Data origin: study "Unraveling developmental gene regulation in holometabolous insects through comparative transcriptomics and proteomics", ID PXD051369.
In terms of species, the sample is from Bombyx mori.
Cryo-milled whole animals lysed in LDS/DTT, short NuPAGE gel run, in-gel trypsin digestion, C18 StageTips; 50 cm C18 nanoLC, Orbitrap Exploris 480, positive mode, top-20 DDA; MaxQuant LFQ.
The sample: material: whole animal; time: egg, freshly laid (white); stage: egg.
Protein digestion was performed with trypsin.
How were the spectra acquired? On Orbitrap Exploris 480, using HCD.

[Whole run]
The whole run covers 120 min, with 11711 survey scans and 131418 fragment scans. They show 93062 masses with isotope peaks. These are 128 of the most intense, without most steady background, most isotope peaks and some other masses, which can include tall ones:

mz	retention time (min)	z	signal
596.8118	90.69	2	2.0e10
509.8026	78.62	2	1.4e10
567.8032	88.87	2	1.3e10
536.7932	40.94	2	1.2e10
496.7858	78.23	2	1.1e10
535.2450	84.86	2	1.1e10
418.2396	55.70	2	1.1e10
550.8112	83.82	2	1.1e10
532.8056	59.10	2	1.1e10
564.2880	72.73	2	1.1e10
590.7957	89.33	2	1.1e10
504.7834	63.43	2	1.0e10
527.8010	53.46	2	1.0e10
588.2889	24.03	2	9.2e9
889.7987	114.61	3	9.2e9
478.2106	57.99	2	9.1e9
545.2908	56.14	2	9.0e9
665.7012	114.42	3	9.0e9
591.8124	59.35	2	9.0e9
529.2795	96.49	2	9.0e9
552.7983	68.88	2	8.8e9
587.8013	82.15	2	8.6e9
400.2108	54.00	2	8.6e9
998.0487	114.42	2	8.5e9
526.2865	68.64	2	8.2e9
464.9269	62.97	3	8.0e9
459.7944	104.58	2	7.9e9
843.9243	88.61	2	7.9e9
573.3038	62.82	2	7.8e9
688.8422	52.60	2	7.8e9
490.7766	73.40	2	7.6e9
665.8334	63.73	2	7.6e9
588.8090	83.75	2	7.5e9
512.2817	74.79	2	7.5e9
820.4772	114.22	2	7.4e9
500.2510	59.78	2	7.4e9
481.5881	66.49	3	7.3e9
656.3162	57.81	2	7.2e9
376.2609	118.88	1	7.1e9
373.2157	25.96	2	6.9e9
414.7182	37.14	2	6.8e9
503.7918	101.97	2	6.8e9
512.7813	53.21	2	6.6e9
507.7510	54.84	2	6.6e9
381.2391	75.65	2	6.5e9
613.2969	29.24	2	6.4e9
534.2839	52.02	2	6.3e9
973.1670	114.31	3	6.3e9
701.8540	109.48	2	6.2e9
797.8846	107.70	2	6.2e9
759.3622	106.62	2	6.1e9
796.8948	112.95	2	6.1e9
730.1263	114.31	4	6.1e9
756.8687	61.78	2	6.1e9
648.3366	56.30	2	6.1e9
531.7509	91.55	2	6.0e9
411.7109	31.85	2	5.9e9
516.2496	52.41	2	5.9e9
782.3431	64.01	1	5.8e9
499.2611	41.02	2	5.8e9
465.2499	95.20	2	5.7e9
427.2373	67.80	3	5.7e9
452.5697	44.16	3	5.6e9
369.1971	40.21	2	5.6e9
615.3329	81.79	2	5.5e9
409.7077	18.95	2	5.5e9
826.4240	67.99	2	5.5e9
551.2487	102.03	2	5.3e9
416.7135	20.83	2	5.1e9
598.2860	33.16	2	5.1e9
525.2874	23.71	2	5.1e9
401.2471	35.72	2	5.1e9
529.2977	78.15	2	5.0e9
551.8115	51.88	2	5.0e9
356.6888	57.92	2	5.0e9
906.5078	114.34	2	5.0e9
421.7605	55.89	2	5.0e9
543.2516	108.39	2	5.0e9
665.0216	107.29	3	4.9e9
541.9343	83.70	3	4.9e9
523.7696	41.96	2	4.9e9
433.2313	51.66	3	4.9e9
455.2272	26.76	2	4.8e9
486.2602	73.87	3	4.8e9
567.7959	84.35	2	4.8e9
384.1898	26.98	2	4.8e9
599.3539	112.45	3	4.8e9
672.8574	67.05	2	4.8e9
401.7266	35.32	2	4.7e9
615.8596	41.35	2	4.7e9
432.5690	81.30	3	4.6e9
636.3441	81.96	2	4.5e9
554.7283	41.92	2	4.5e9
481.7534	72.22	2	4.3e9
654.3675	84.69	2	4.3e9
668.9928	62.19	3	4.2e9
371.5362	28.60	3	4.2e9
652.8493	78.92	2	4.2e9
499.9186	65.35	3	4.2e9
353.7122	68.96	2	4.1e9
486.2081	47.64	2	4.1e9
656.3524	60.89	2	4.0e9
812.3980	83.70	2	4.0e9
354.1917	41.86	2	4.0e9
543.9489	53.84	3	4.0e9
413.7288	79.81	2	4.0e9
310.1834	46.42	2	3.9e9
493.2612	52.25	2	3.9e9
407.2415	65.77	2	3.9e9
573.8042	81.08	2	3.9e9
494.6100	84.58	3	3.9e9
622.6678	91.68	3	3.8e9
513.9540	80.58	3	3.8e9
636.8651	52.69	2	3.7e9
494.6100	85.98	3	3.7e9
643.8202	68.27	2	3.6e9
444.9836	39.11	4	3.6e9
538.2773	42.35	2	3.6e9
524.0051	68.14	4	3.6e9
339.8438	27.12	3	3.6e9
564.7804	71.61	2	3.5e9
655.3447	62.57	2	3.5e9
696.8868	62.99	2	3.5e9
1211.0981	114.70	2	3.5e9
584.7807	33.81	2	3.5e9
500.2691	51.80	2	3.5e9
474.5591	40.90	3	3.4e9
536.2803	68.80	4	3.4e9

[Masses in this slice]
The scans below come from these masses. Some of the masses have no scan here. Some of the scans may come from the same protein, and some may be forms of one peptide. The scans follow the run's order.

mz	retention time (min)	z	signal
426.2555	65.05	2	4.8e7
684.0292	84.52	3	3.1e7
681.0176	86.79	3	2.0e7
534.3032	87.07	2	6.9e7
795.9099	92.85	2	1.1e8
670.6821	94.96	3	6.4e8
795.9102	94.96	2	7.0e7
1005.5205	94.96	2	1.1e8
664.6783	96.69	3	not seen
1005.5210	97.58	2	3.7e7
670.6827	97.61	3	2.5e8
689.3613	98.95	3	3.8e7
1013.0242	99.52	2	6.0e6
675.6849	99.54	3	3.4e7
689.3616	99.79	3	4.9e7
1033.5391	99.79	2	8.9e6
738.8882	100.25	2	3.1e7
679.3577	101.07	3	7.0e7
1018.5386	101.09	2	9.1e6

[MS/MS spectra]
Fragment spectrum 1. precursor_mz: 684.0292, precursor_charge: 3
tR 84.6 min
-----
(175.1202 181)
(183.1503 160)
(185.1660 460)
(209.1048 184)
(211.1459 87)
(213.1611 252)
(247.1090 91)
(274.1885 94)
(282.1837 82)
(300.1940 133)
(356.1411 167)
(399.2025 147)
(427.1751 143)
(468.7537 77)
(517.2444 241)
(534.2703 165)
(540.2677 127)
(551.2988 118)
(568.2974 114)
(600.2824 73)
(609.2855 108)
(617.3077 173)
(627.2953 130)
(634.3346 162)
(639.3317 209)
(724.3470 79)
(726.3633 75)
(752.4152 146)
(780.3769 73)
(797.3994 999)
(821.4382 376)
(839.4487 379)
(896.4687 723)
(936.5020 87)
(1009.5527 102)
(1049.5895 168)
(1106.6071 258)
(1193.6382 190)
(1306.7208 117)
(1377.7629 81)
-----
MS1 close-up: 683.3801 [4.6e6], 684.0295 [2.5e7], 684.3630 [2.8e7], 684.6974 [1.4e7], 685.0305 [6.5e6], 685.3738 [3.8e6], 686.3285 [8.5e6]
Fragment matches: none made
Assignment: unknown

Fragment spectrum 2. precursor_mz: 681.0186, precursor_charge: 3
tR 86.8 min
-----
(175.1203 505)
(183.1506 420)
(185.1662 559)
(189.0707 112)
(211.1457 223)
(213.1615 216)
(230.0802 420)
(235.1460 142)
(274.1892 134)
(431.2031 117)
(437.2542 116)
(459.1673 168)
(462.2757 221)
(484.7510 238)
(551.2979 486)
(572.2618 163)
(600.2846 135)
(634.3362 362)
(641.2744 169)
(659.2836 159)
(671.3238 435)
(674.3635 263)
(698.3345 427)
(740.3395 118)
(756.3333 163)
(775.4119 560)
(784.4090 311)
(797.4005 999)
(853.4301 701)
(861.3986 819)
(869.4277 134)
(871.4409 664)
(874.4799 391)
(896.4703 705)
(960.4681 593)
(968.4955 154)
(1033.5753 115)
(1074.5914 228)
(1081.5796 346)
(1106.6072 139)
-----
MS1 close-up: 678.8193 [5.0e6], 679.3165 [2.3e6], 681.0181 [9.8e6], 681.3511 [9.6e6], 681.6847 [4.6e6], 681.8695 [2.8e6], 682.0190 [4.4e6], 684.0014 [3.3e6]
Fragment matches: y1 +R at 175.1203, y2 +V at 274.1892, y3 +Y at 437.2542, y4 +N at 551.2979, y5 +M[Oxidation] at 698.3345, y6 +Y at 861.3986, y6 2+ at 431.2031, y7 +V at 960.4681, b2 +IV at 213.1615, b5 +SM[Dioxidation]H at 600.2846, b6 +A at 671.3238, b7 +L at 784.4090, b8 +S at 871.4409, b9 +P at 968.4955, b9 2+ at 484.7510, b10 +I at 1081.5796, y5-CH4SO at 634.3362, y6-CH4SO at 797.4005, y7-CH4SO at 896.4703, y9-CH4SO at 1106.6072, b8-H2O at 853.4301, a2 at 185.1662, PI-CO internal at 183.1506, PI internal at 211.1457, SM[Dioxidation]HA internal at 459.1673
Assignment: IVSM[Dioxidation]HALSPIVYM[Oxidation]NYVR
Confidence: very likely

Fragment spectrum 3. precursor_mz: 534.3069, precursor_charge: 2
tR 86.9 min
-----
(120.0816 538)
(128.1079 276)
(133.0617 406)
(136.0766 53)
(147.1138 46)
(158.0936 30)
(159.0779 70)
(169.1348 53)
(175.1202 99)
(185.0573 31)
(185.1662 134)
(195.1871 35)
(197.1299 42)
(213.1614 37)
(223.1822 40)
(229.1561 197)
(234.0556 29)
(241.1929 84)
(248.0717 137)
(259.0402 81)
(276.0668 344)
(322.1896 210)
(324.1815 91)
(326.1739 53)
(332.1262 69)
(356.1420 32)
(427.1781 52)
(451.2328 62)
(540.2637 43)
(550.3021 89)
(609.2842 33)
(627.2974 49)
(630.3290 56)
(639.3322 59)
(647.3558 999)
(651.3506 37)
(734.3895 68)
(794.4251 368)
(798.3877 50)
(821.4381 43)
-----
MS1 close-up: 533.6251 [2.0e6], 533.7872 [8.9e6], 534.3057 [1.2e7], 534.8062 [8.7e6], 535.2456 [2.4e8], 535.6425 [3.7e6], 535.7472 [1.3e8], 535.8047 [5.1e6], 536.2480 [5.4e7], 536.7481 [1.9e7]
Fragment matches: none made
Assignment: no peptide assigned

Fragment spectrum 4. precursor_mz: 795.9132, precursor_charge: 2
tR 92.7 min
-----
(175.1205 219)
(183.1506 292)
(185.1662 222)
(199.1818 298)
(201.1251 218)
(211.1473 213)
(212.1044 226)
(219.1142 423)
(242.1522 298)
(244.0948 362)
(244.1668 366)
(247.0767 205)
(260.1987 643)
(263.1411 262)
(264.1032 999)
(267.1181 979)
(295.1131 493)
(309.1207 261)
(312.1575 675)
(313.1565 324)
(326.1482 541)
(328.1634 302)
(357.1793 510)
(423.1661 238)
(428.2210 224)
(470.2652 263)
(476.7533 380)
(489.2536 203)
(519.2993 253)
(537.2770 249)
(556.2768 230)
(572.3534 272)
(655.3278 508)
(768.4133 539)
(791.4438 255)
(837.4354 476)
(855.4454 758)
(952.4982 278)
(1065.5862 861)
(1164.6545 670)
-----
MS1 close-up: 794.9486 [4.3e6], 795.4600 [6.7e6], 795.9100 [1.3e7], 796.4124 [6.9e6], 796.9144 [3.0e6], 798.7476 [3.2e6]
Fragment matches: y2 +MN at 264.1032, b6 at 655.3278, b7 +L at 768.4133, b8 +S at 855.4454, b9 +P at 952.4982, b9 2+ at 476.7533, b10 +I at 1065.5862, b11 +V at 1164.6545, y2-NH3 at 247.0767, b8-CH4SO at 791.4438, b8-H2O at 837.4354, a2 at 185.1662
Assignment: IVSM[Oxidation]HALSPIVYMN
Confidence: very likely
Runners-up: IVSMH[Oxidation]ALSPIVYMN (long shot)

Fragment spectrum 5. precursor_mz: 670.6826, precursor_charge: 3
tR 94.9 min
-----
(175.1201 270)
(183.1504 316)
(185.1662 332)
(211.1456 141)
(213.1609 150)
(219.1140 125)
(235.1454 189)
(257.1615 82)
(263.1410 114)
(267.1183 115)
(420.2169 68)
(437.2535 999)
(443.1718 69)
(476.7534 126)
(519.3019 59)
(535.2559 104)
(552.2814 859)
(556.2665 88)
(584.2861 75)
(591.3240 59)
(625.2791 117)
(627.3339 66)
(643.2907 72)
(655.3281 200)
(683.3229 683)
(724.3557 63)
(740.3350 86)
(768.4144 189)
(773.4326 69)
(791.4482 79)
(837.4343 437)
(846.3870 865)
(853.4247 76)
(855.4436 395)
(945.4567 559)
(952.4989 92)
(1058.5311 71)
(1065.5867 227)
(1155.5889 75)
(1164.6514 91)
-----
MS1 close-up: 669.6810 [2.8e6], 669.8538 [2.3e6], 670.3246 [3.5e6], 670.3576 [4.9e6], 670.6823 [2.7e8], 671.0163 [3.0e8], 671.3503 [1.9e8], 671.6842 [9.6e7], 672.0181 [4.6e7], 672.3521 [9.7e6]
Compared with scan 2, the neutral mass is about 31.01 Da lighter. The peaks in common include that scan's b2, y1 and y3.
Fragment matches: y1 +R at 175.1201, y3 +YV at 437.2535, y4 +N[Deamidated] at 552.2814, y5 +M at 683.3229, y6 +Y at 846.3870, y7 +V at 945.4567, y8 +I at 1058.5311, y9 +P at 1155.5889, b2 +IV at 213.1609, b5 +SM[Oxidation]H at 584.2861, b6 +A at 655.3281, b7 +L at 768.4144, b8 +S at 855.4436, b9 +P at 952.4989, b9 2+ at 476.7534, b10 +I at 1065.5867, b11 +V at 1164.6514, y2-NH3 at 257.1615, y4-NH3 at 535.2559, b8-CH4SO at 791.4482, b8-H2O at 837.4343, a2 at 185.1662, a6 at 627.3339, PI-CO internal at 183.1504, PI internal at 211.1456, VY-CO internal at 235.1454, VY internal at 263.1410, SM[Oxidation]HA internal at 443.1718
Assignment: IVSM[Oxidation]HALSPIVYMN[Deamidated]YVR
Confidence: very likely
Runners-up: IVSMH[Oxidation]ALSPIVYMN[Deamidated]YVR (long shot)

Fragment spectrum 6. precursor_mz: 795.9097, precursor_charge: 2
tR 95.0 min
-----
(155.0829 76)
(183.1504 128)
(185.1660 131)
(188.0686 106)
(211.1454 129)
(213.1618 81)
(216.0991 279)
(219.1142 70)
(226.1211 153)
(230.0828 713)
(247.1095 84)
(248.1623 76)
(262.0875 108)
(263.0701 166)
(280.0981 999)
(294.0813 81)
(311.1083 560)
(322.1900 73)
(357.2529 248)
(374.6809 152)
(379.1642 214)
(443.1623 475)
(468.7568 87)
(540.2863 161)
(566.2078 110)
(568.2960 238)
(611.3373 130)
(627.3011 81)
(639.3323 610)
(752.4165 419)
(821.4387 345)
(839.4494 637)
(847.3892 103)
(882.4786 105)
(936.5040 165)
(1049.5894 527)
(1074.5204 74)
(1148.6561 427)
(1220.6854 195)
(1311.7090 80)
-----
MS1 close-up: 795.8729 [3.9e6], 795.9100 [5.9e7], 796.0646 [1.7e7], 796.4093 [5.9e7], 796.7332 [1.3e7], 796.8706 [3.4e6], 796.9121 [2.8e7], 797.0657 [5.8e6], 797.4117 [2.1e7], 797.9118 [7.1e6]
Fragment matches: y2 +M[Oxidation]N at 280.0981, y3 +Y at 443.1623, b2 +IV at 213.1618, b5 +SMH at 568.2960, b6 +A at 639.3323, b7 +L at 752.4165, b8 +S at 839.4494, b9 +P at 936.5040, b9 2+ at 468.7568, b10 +I at 1049.5894, b11 +V at 1148.6561, y2-CH4SO at 216.0991, y2-H2O at 262.0875, y2-NH3 at 263.0701, y3-CH4SO at 379.1642, b8-H2O at 821.4387, a2 at 185.1660, a6 at 611.3373, PI-CO internal at 183.1504, PI internal at 211.1454, YM[Oxidation] internal at 311.1083, HAL internal at 322.1900
Assignment: IVSMHALSPIVYM[Oxidation]N
Confidence: near certain

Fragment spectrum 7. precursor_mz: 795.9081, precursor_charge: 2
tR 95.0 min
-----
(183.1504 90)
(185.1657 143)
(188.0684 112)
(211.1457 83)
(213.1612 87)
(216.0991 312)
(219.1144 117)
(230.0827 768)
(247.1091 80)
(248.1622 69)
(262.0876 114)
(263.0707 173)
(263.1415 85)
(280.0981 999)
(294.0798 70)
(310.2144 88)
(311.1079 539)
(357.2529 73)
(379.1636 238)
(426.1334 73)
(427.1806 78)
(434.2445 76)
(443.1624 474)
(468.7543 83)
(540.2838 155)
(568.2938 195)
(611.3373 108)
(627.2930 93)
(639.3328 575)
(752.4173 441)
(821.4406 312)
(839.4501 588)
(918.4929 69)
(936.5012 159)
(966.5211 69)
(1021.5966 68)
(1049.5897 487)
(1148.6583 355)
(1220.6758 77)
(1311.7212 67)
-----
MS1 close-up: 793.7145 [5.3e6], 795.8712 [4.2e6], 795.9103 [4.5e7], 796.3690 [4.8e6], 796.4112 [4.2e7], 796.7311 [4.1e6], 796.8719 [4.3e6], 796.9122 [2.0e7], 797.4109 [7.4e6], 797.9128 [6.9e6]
Same precursor as scan 6 and at about the same time. Recurring here: scan 6's b7, b8, b9, b9 2+, b10, b11, y2 and y3.
Fragment matches: y2 +M[Oxidation]N at 280.0981, y3 +Y at 443.1624, b2 +IV at 213.1612, b5 +SMH at 568.2938, b6 +A at 639.3328, b7 +L at 752.4173, b8 +S at 839.4501, b9 +P at 936.5012, b9 2+ at 468.7543, b10 +I at 1049.5897, b11 +V at 1148.6583, b12 +Y at 1311.7212, y2-CH4SO at 216.0991, y2-H2O at 262.0876, y2-NH3 at 263.0707, y3-CH4SO at 379.1636, y3-NH3 at 426.1334, b8-H2O at 821.4406, b9-H2O at 918.4929, a2 at 185.1657, a6 at 611.3373, a10 at 1021.5966, PI-CO internal at 183.1504, PI internal at 211.1457, VY internal at 263.1415, PIV internal at 310.2144, YM[Oxidation] internal at 311.1079, SMHA internal at 427.1806
Assignment: IVSMHALSPIVYM[Oxidation]N
Confidence: near certain

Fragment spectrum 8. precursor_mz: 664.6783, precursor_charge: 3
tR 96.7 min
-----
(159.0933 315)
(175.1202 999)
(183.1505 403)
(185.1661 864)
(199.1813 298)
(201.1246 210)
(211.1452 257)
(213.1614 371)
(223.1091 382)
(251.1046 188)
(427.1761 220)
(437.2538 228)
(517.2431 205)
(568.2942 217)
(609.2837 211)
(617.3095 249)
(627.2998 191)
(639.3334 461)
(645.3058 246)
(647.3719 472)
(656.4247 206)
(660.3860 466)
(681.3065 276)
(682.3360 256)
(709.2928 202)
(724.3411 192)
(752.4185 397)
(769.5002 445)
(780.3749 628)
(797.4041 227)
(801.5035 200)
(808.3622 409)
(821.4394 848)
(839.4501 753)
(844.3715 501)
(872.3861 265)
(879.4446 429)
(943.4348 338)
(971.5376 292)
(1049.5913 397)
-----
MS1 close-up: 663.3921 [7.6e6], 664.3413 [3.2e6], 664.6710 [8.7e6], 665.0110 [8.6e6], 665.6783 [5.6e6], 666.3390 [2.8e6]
Against scan 5, the neutral mass is about 18.01 Da lighter. The peaks in common include scan 5's b2, y1 and y3.
Fragment matches: y1 +R at 175.1202, y3 +YV at 437.2538, y5 +M[Oxidation]N[Ammonia-loss] at 681.3065, y6 +Y at 844.3715, y7 +V at 943.4348, b2 +IV at 213.1614, b5 +SMH at 568.2942, b6 +A at 639.3334, b7 +L at 752.4185, b8 +S at 839.4501, b10 +PI at 1049.5913, y4-NH3 at 517.2431, y5-CH4SO at 617.3095, y6-CH4SO at 780.3749, y7-CH4SO at 879.4446, b8-H2O at 821.4394, a2 at 185.1661, PI-CO internal at 183.1505, LS internal at 201.1246, PI internal at 211.1452, SMHA internal at 427.1761
Assignment: IVSMHALSPIVYM[Oxidation]N[Ammonia-loss]YVR
Confidence: likely

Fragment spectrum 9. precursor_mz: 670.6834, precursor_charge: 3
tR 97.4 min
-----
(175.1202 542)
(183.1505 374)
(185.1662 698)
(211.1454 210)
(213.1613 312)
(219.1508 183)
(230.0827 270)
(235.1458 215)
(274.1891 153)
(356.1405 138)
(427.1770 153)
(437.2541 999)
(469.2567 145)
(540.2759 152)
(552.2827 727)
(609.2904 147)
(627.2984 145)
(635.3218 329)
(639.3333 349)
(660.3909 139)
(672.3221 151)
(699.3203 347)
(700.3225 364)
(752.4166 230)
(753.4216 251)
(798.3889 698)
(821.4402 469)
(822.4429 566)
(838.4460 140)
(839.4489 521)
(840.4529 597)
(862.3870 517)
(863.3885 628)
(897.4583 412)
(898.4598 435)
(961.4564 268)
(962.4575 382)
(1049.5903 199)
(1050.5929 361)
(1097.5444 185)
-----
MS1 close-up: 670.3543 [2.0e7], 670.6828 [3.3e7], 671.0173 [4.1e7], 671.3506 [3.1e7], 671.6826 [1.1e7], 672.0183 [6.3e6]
Same precursor as scan 5, but 2 min later. A modification may sit on another residue here, which would move the fragments between the two sites. Recurring here: that scan's b2, y1, y3 and y4.
Fragment matches: y1 +R at 175.1202, y2 +V at 274.1891, y3 +Y at 437.2541, y4 +N[Deamidated] at 552.2827, y5 +M[Oxidation] at 699.3203, y6 +Y at 862.3870, y7 +V at 961.4564, b2 +IV at 213.1613, b6 at 639.3333, b7 +L at 752.4166, b8 +S at 839.4489, b10 +PI at 1049.5903, y5-CH4SO at 635.3218, y6-CH4SO at 798.3889, y7-CH4SO at 897.4583, b8-H2O at 821.4402, a2 at 185.1662, PI-CO internal at 183.1505, PI internal at 211.1454, SMH internal at 356.1405, SMHA internal at 427.1770, y7-CH4SO iso1 at 898.4598
Assignment: IVSMHALSPIVYM[Oxidation]N[Deamidated]YVR
Confidence: near certain

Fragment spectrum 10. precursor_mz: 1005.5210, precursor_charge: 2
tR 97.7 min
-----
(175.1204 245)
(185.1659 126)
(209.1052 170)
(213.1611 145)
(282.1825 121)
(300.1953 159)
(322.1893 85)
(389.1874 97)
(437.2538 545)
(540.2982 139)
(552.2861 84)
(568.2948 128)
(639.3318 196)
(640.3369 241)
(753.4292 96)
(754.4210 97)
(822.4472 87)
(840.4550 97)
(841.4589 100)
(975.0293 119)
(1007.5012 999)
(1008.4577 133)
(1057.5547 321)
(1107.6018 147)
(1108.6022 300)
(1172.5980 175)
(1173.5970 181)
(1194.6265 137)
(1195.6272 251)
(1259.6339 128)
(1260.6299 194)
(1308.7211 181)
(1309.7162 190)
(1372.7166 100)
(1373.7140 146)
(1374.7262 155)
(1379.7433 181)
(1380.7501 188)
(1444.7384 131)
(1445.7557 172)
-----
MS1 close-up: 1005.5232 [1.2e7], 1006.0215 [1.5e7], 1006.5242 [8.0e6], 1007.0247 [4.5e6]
Same neutral mass as scan 9, at another charge and at about the same time. Shared peaks include scan 9's b2, b6, y1, y3 and y4.
Fragment matches: y1 +R at 175.1204, y3 +YV at 437.2538, y4 +N[Deamidated] at 552.2861, b2 +IV at 213.1611, b3 +S at 300.1953, b5 +MH at 568.2948, b6 +A at 639.3318, y10-CH4SO at 1194.6265, b3-H2O at 282.1825, a2 at 185.1659, a5 at 540.2982, HAL internal at 322.1893
Assignment: IVSMHALSPIVYM[Oxidation]N[Deamidated]YVR
Confidence: likely
Runners-up: IVSMHALSP[Oxidation]IVYMN[Deamidated]YVR (long shot)

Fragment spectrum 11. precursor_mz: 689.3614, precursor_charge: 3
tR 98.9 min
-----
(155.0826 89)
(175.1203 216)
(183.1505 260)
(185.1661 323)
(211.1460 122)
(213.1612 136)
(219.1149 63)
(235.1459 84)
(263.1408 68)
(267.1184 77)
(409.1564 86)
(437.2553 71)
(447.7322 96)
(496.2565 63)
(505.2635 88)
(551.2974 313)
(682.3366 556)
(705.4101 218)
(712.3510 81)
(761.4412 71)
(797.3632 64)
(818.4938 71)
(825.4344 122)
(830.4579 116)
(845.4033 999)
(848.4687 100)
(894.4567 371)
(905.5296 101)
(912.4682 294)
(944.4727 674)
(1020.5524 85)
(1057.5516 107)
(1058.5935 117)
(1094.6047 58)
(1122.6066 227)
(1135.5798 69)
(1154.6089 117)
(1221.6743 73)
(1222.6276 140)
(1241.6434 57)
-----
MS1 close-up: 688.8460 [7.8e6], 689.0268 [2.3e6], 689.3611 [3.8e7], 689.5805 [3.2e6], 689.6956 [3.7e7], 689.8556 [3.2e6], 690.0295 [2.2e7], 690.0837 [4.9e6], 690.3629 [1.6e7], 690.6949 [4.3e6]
Against scan 2, the neutral mass is about 25.03 Da heavier. Recurring here: scan 2's b2, y1, y3 and y4.
Fragment matches: y1 +R at 175.1203, y3 +YV at 437.2553, y4 +N at 551.2974, y5 +M at 682.3366, y6 +Y at 845.4033, y7 +V at 944.4727, y8 +I at 1057.5516, y9 +P at 1154.6089, y10 +S at 1241.6434, b2 +IV at 213.1612, b6 at 712.3510, b7 +L at 825.4344, b8 +S at 912.4682, b9 2+ +P at 505.2635, b10 +I at 1122.6066, b11 +V at 1221.6743, b7-CH4SO at 761.4412, b8-CH4SO at 848.4687, b8-H2O at 894.4567, b8-H2O 2+ at 447.7322, b9-H2O 2+ at 496.2565, a2 at 185.1661, a10 at 1094.6047, PI-CO internal at 183.1505, PI internal at 211.1460, VY-CO internal at 235.1459, VY internal at 263.1408, YMN internal at 409.1564
Assignment: IVSM[Oxidation]H[Carbamidomethyl]ALSPIVYMNYVR
Confidence: likely

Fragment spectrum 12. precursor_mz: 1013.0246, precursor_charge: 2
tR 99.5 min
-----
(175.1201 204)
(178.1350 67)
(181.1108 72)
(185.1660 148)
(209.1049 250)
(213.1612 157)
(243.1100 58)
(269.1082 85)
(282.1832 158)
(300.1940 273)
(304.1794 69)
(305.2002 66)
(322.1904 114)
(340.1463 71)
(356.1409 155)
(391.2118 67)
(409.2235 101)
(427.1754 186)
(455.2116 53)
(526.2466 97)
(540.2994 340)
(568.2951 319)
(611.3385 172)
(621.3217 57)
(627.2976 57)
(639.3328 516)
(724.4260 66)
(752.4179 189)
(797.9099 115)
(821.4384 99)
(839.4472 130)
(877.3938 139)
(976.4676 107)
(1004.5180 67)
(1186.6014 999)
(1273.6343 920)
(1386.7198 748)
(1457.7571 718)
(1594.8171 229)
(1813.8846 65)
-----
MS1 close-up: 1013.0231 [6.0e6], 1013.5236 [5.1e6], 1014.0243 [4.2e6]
Against scan 9, the neutral mass is about 15.01 Da heavier. Shared peaks include scan 9's b2, b6, b7, b8 and y1. Moved by the same mass: scan 9's y6 to 877.3938, y7 to 976.4676.
Fragment matches: y1 +R at 175.1201, y6 at 877.3938, y7 +V at 976.4676, y9 +PI at 1186.6014, y10 +S at 1273.6343, y11 +L at 1386.7198, y12 +A at 1457.7571, y13 +H at 1594.8171, y13 2+ at 797.9099, b2 +IV at 213.1612, b3 +S at 300.1940, b5 +MH at 568.2951, b6 +A at 639.3328, b7 +L at 752.4179, b8 +S at 839.4472, b3-H2O at 282.1832, b6-H2O at 621.3217, b8-H2O at 821.4384, a2 at 185.1660, a5 at 540.2994, a6 at 611.3385, a7 at 724.4260, prec-NH3 2+ at 1004.5180, HA-CO internal at 181.1108, HA internal at 209.1049, MH internal at 269.1082, HAL internal at 322.1904, MHA internal at 340.1463, SMH internal at 356.1409, HALS internal at 409.2235, SMHA internal at 427.1754, VSMH internal at 455.2116
Assignment: IVSMHALSPIVYM[Dioxidation]NYVR
Confidence: very likely

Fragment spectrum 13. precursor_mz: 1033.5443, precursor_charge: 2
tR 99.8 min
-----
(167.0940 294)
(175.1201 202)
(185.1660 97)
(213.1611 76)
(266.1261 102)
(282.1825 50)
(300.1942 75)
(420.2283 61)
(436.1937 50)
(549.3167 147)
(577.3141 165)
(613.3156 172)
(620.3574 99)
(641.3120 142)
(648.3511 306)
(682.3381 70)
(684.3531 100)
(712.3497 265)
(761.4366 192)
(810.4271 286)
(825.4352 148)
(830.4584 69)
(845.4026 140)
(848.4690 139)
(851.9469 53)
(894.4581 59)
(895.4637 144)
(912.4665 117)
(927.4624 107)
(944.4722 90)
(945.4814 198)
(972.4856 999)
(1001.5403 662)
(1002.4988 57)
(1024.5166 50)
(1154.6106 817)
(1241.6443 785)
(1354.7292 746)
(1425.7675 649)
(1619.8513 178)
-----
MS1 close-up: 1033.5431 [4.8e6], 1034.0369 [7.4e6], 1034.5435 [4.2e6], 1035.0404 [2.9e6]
Compared with scan 12, the neutral mass is about 41.04 Da heavier. The peaks in common include scan 12's b2, b3 and y1.
Fragment matches: y1 +R at 175.1201, y5 at 682.3381, y6 +Y at 845.4026, y7 +V at 944.4722, y9 +PI at 1154.6106, y10 +S at 1241.6443, y11 +L at 1354.7292, y12 +A at 1425.7675, y13 +H[Carbamidomethyl] at 1619.8513, y13 2+ at 810.4271, y15 2+ +SM[Oxidation] at 927.4624, b2 +IV at 213.1611, b3 +S at 300.1942, b5 +M[Oxidation]H[Carbamidomethyl] at 641.3120, b6 +A at 712.3497, b7 +L at 825.4352, b8 +S at 912.4665, y3-NH3 at 420.2283, y15-CH4SO 2+ at 895.4637, b3-H2O at 282.1825, b5-CH4SO at 577.3141, b6-CH4SO at 648.3511, b7-CH4SO at 761.4366, b8-CH4SO at 848.4690, b8-H2O at 894.4581, a2 at 185.1660, a5 at 613.3156, a6 at 684.3531, prec-CH4SO 2+ at 1001.5403, H[Carbamidomethyl]A internal at 266.1261
Assignment: IVSM[Oxidation]H[Carbamidomethyl]ALSPIVYMNYVR
Confidence: very likely

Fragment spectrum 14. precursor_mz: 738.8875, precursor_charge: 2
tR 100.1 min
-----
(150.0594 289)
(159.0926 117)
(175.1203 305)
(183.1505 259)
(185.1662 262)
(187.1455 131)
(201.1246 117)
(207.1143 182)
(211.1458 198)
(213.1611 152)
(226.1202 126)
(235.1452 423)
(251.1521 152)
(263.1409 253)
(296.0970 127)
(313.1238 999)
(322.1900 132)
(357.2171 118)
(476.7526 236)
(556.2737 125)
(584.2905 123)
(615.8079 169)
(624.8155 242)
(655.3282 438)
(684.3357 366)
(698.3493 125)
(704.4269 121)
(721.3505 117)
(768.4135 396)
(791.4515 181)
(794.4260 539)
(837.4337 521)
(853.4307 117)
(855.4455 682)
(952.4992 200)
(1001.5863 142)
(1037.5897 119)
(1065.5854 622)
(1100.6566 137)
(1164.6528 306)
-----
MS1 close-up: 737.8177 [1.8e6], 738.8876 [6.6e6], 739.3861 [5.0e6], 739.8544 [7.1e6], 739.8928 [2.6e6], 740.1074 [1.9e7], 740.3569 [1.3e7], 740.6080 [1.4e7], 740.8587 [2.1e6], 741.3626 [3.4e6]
Compared with scan 4, the neutral mass is about 114.05 Da lighter. Recurring here: scan 4's b6, b7, b8, b9, b9 2+, b10 and b11.
Fragment matches: y1 +M at 150.0594, y2 +Y at 313.1238, b2 +IV at 213.1611, b5 +SM[Oxidation]H at 584.2905, b6 +A at 655.3282, b7 +L at 768.4135, b8 +S at 855.4455, b9 +P at 952.4992, b9 2+ at 476.7526, b10 +I at 1065.5854, b11 +V at 1164.6528, b8-CH4SO at 791.4515, b8-H2O at 837.4337, b10-CH4SO at 1001.5863, b11-CH4SO at 1100.6566, a2 at 185.1662, a10 at 1037.5897, PI-CO internal at 183.1505, LS internal at 201.1246, PI internal at 211.1458, VY-CO internal at 235.1452, VY internal at 263.1409, HAL internal at 322.1900
Assignment: IVSM[Oxidation]HALSPIVYM
Confidence: very likely
Runners-up: IVSMH[Oxidation]ALSPIVYM (long shot)

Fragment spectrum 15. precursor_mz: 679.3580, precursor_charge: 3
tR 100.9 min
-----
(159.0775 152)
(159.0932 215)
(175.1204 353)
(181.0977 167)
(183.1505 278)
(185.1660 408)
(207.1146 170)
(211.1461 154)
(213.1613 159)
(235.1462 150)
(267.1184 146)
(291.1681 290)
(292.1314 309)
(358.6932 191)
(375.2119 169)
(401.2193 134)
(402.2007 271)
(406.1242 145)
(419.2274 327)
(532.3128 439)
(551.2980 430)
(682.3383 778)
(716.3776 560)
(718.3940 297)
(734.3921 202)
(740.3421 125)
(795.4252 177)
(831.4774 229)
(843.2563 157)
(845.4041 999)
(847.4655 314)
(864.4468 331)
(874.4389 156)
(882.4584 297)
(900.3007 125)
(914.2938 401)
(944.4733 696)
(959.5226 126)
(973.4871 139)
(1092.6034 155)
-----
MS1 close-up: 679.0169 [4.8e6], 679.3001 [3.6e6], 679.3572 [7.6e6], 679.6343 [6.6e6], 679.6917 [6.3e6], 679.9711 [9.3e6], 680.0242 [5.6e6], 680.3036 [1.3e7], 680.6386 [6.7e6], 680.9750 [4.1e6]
Fragment matches: none made
Assignment: unidentified

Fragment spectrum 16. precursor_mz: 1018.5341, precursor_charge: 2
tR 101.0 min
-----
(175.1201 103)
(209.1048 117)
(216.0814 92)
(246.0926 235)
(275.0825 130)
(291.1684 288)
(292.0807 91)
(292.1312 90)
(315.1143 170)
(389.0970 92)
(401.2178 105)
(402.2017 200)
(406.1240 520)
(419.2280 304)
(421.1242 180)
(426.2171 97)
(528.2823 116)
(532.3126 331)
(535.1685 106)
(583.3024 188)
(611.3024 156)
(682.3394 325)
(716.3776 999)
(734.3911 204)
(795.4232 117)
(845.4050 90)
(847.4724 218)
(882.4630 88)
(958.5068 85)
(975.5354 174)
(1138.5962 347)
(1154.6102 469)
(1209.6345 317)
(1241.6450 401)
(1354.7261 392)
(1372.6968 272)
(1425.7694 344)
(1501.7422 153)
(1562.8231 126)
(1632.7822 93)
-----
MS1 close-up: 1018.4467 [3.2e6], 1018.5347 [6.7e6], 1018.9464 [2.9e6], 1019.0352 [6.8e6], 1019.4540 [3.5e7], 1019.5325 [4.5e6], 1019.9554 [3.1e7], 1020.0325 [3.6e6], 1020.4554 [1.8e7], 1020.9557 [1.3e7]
Against scan 13, the neutral mass is about 30.02 Da lighter. Shared peaks include scan 13's y1, y6, y9, y10 and y12. Moved by the same mass: that scan's b5 to 611.3024, b6 to 682.3394, b7 to 795.4232, b8 to 882.4630.
Fragment matches: y1 +R at 175.1201, y6 at 845.4050, y9 +PIV at 1154.6102, y10 +S at 1241.6450, y12 +AL at 1425.7694, y13 +H at 1562.8231, b5 at 611.3024, b6 +A at 682.3394, b7 +L at 795.4232, b8 +S at 882.4630, b12 at 1354.7261, b13-H2O 2+ at 734.3911, a5 at 583.3024
Assignment: [Carbamyl]-IVSMHALSPIVYMNYVR
Confidence: likely

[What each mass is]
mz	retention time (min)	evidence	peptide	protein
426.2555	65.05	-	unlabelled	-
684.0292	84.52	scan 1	unlabelled	-
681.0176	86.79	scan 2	IVSM[Dioxidation]HALSPIVYM[Oxidation]NYVR	Egg-specific protein (Q17219)
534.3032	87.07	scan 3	unlabelled	-
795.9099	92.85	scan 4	IVSM[Oxidation]HALSPIVYMN (site uncertain)	Egg-specific protein (Q17219)
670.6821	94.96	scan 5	IVSM[Oxidation]HALSPIVYMN[Deamidated]YVR (site uncertain)	Egg-specific protein (Q17219)
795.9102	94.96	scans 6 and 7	IVSMHALSPIVYM[Oxidation]N	Egg-specific protein (Q17219)
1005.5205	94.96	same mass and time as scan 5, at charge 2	IVSM[Oxidation]HALSPIVYMN[Deamidated]YVR (site uncertain)	Egg-specific protein (Q17219)
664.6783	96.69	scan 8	IVSMHALSPIVYM[Oxidation]N[Ammonia-loss]YVR (uncertain)	Egg-specific protein (Q17219), if the peptide is right
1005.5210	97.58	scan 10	IVSMHALSPIVYM[Oxidation]N[Deamidated]YVR (uncertain)	Egg-specific protein (Q17219), if the peptide is right
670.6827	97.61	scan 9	IVSMHALSPIVYM[Oxidation]N[Deamidated]YVR	Egg-specific protein (Q17219)
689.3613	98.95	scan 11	IVSM[Oxidation]H[Carbamidomethyl]ALSPIVYMNYVR (uncertain)	Egg-specific protein (Q17219), if the peptide is right
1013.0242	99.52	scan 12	IVSMHALSPIVYM[Dioxidation]NYVR	Egg-specific protein (Q17219)
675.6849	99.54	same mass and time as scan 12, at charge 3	IVSMHALSPIVYM[Dioxidation]NYVR	Egg-specific protein (Q17219)
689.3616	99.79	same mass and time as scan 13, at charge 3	IVSM[Oxidation]H[Carbamidomethyl]ALSPIVYMNYVR	Egg-specific protein (Q17219)
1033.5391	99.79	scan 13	IVSM[Oxidation]H[Carbamidomethyl]ALSPIVYMNYVR	Egg-specific protein (Q17219)
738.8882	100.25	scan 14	IVSM[Oxidation]HALSPIVYM (site uncertain)	Egg-specific protein (Q17219)
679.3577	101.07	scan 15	unlabelled	-
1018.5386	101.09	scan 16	[Carbamyl]-IVSMHALSPIVYMNYVR (uncertain)	Egg-specific protein (Q17219), if the peptide is right

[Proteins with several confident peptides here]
- Scans 2, 4, 5, 6, 7, 9, 12, 13 and 14: 3 peptides of Egg-specific protein (693022, Q17219). These scans cover residues 348-364 of its 559 residues. Scans 8, 10, 11 and 16 may belong here too.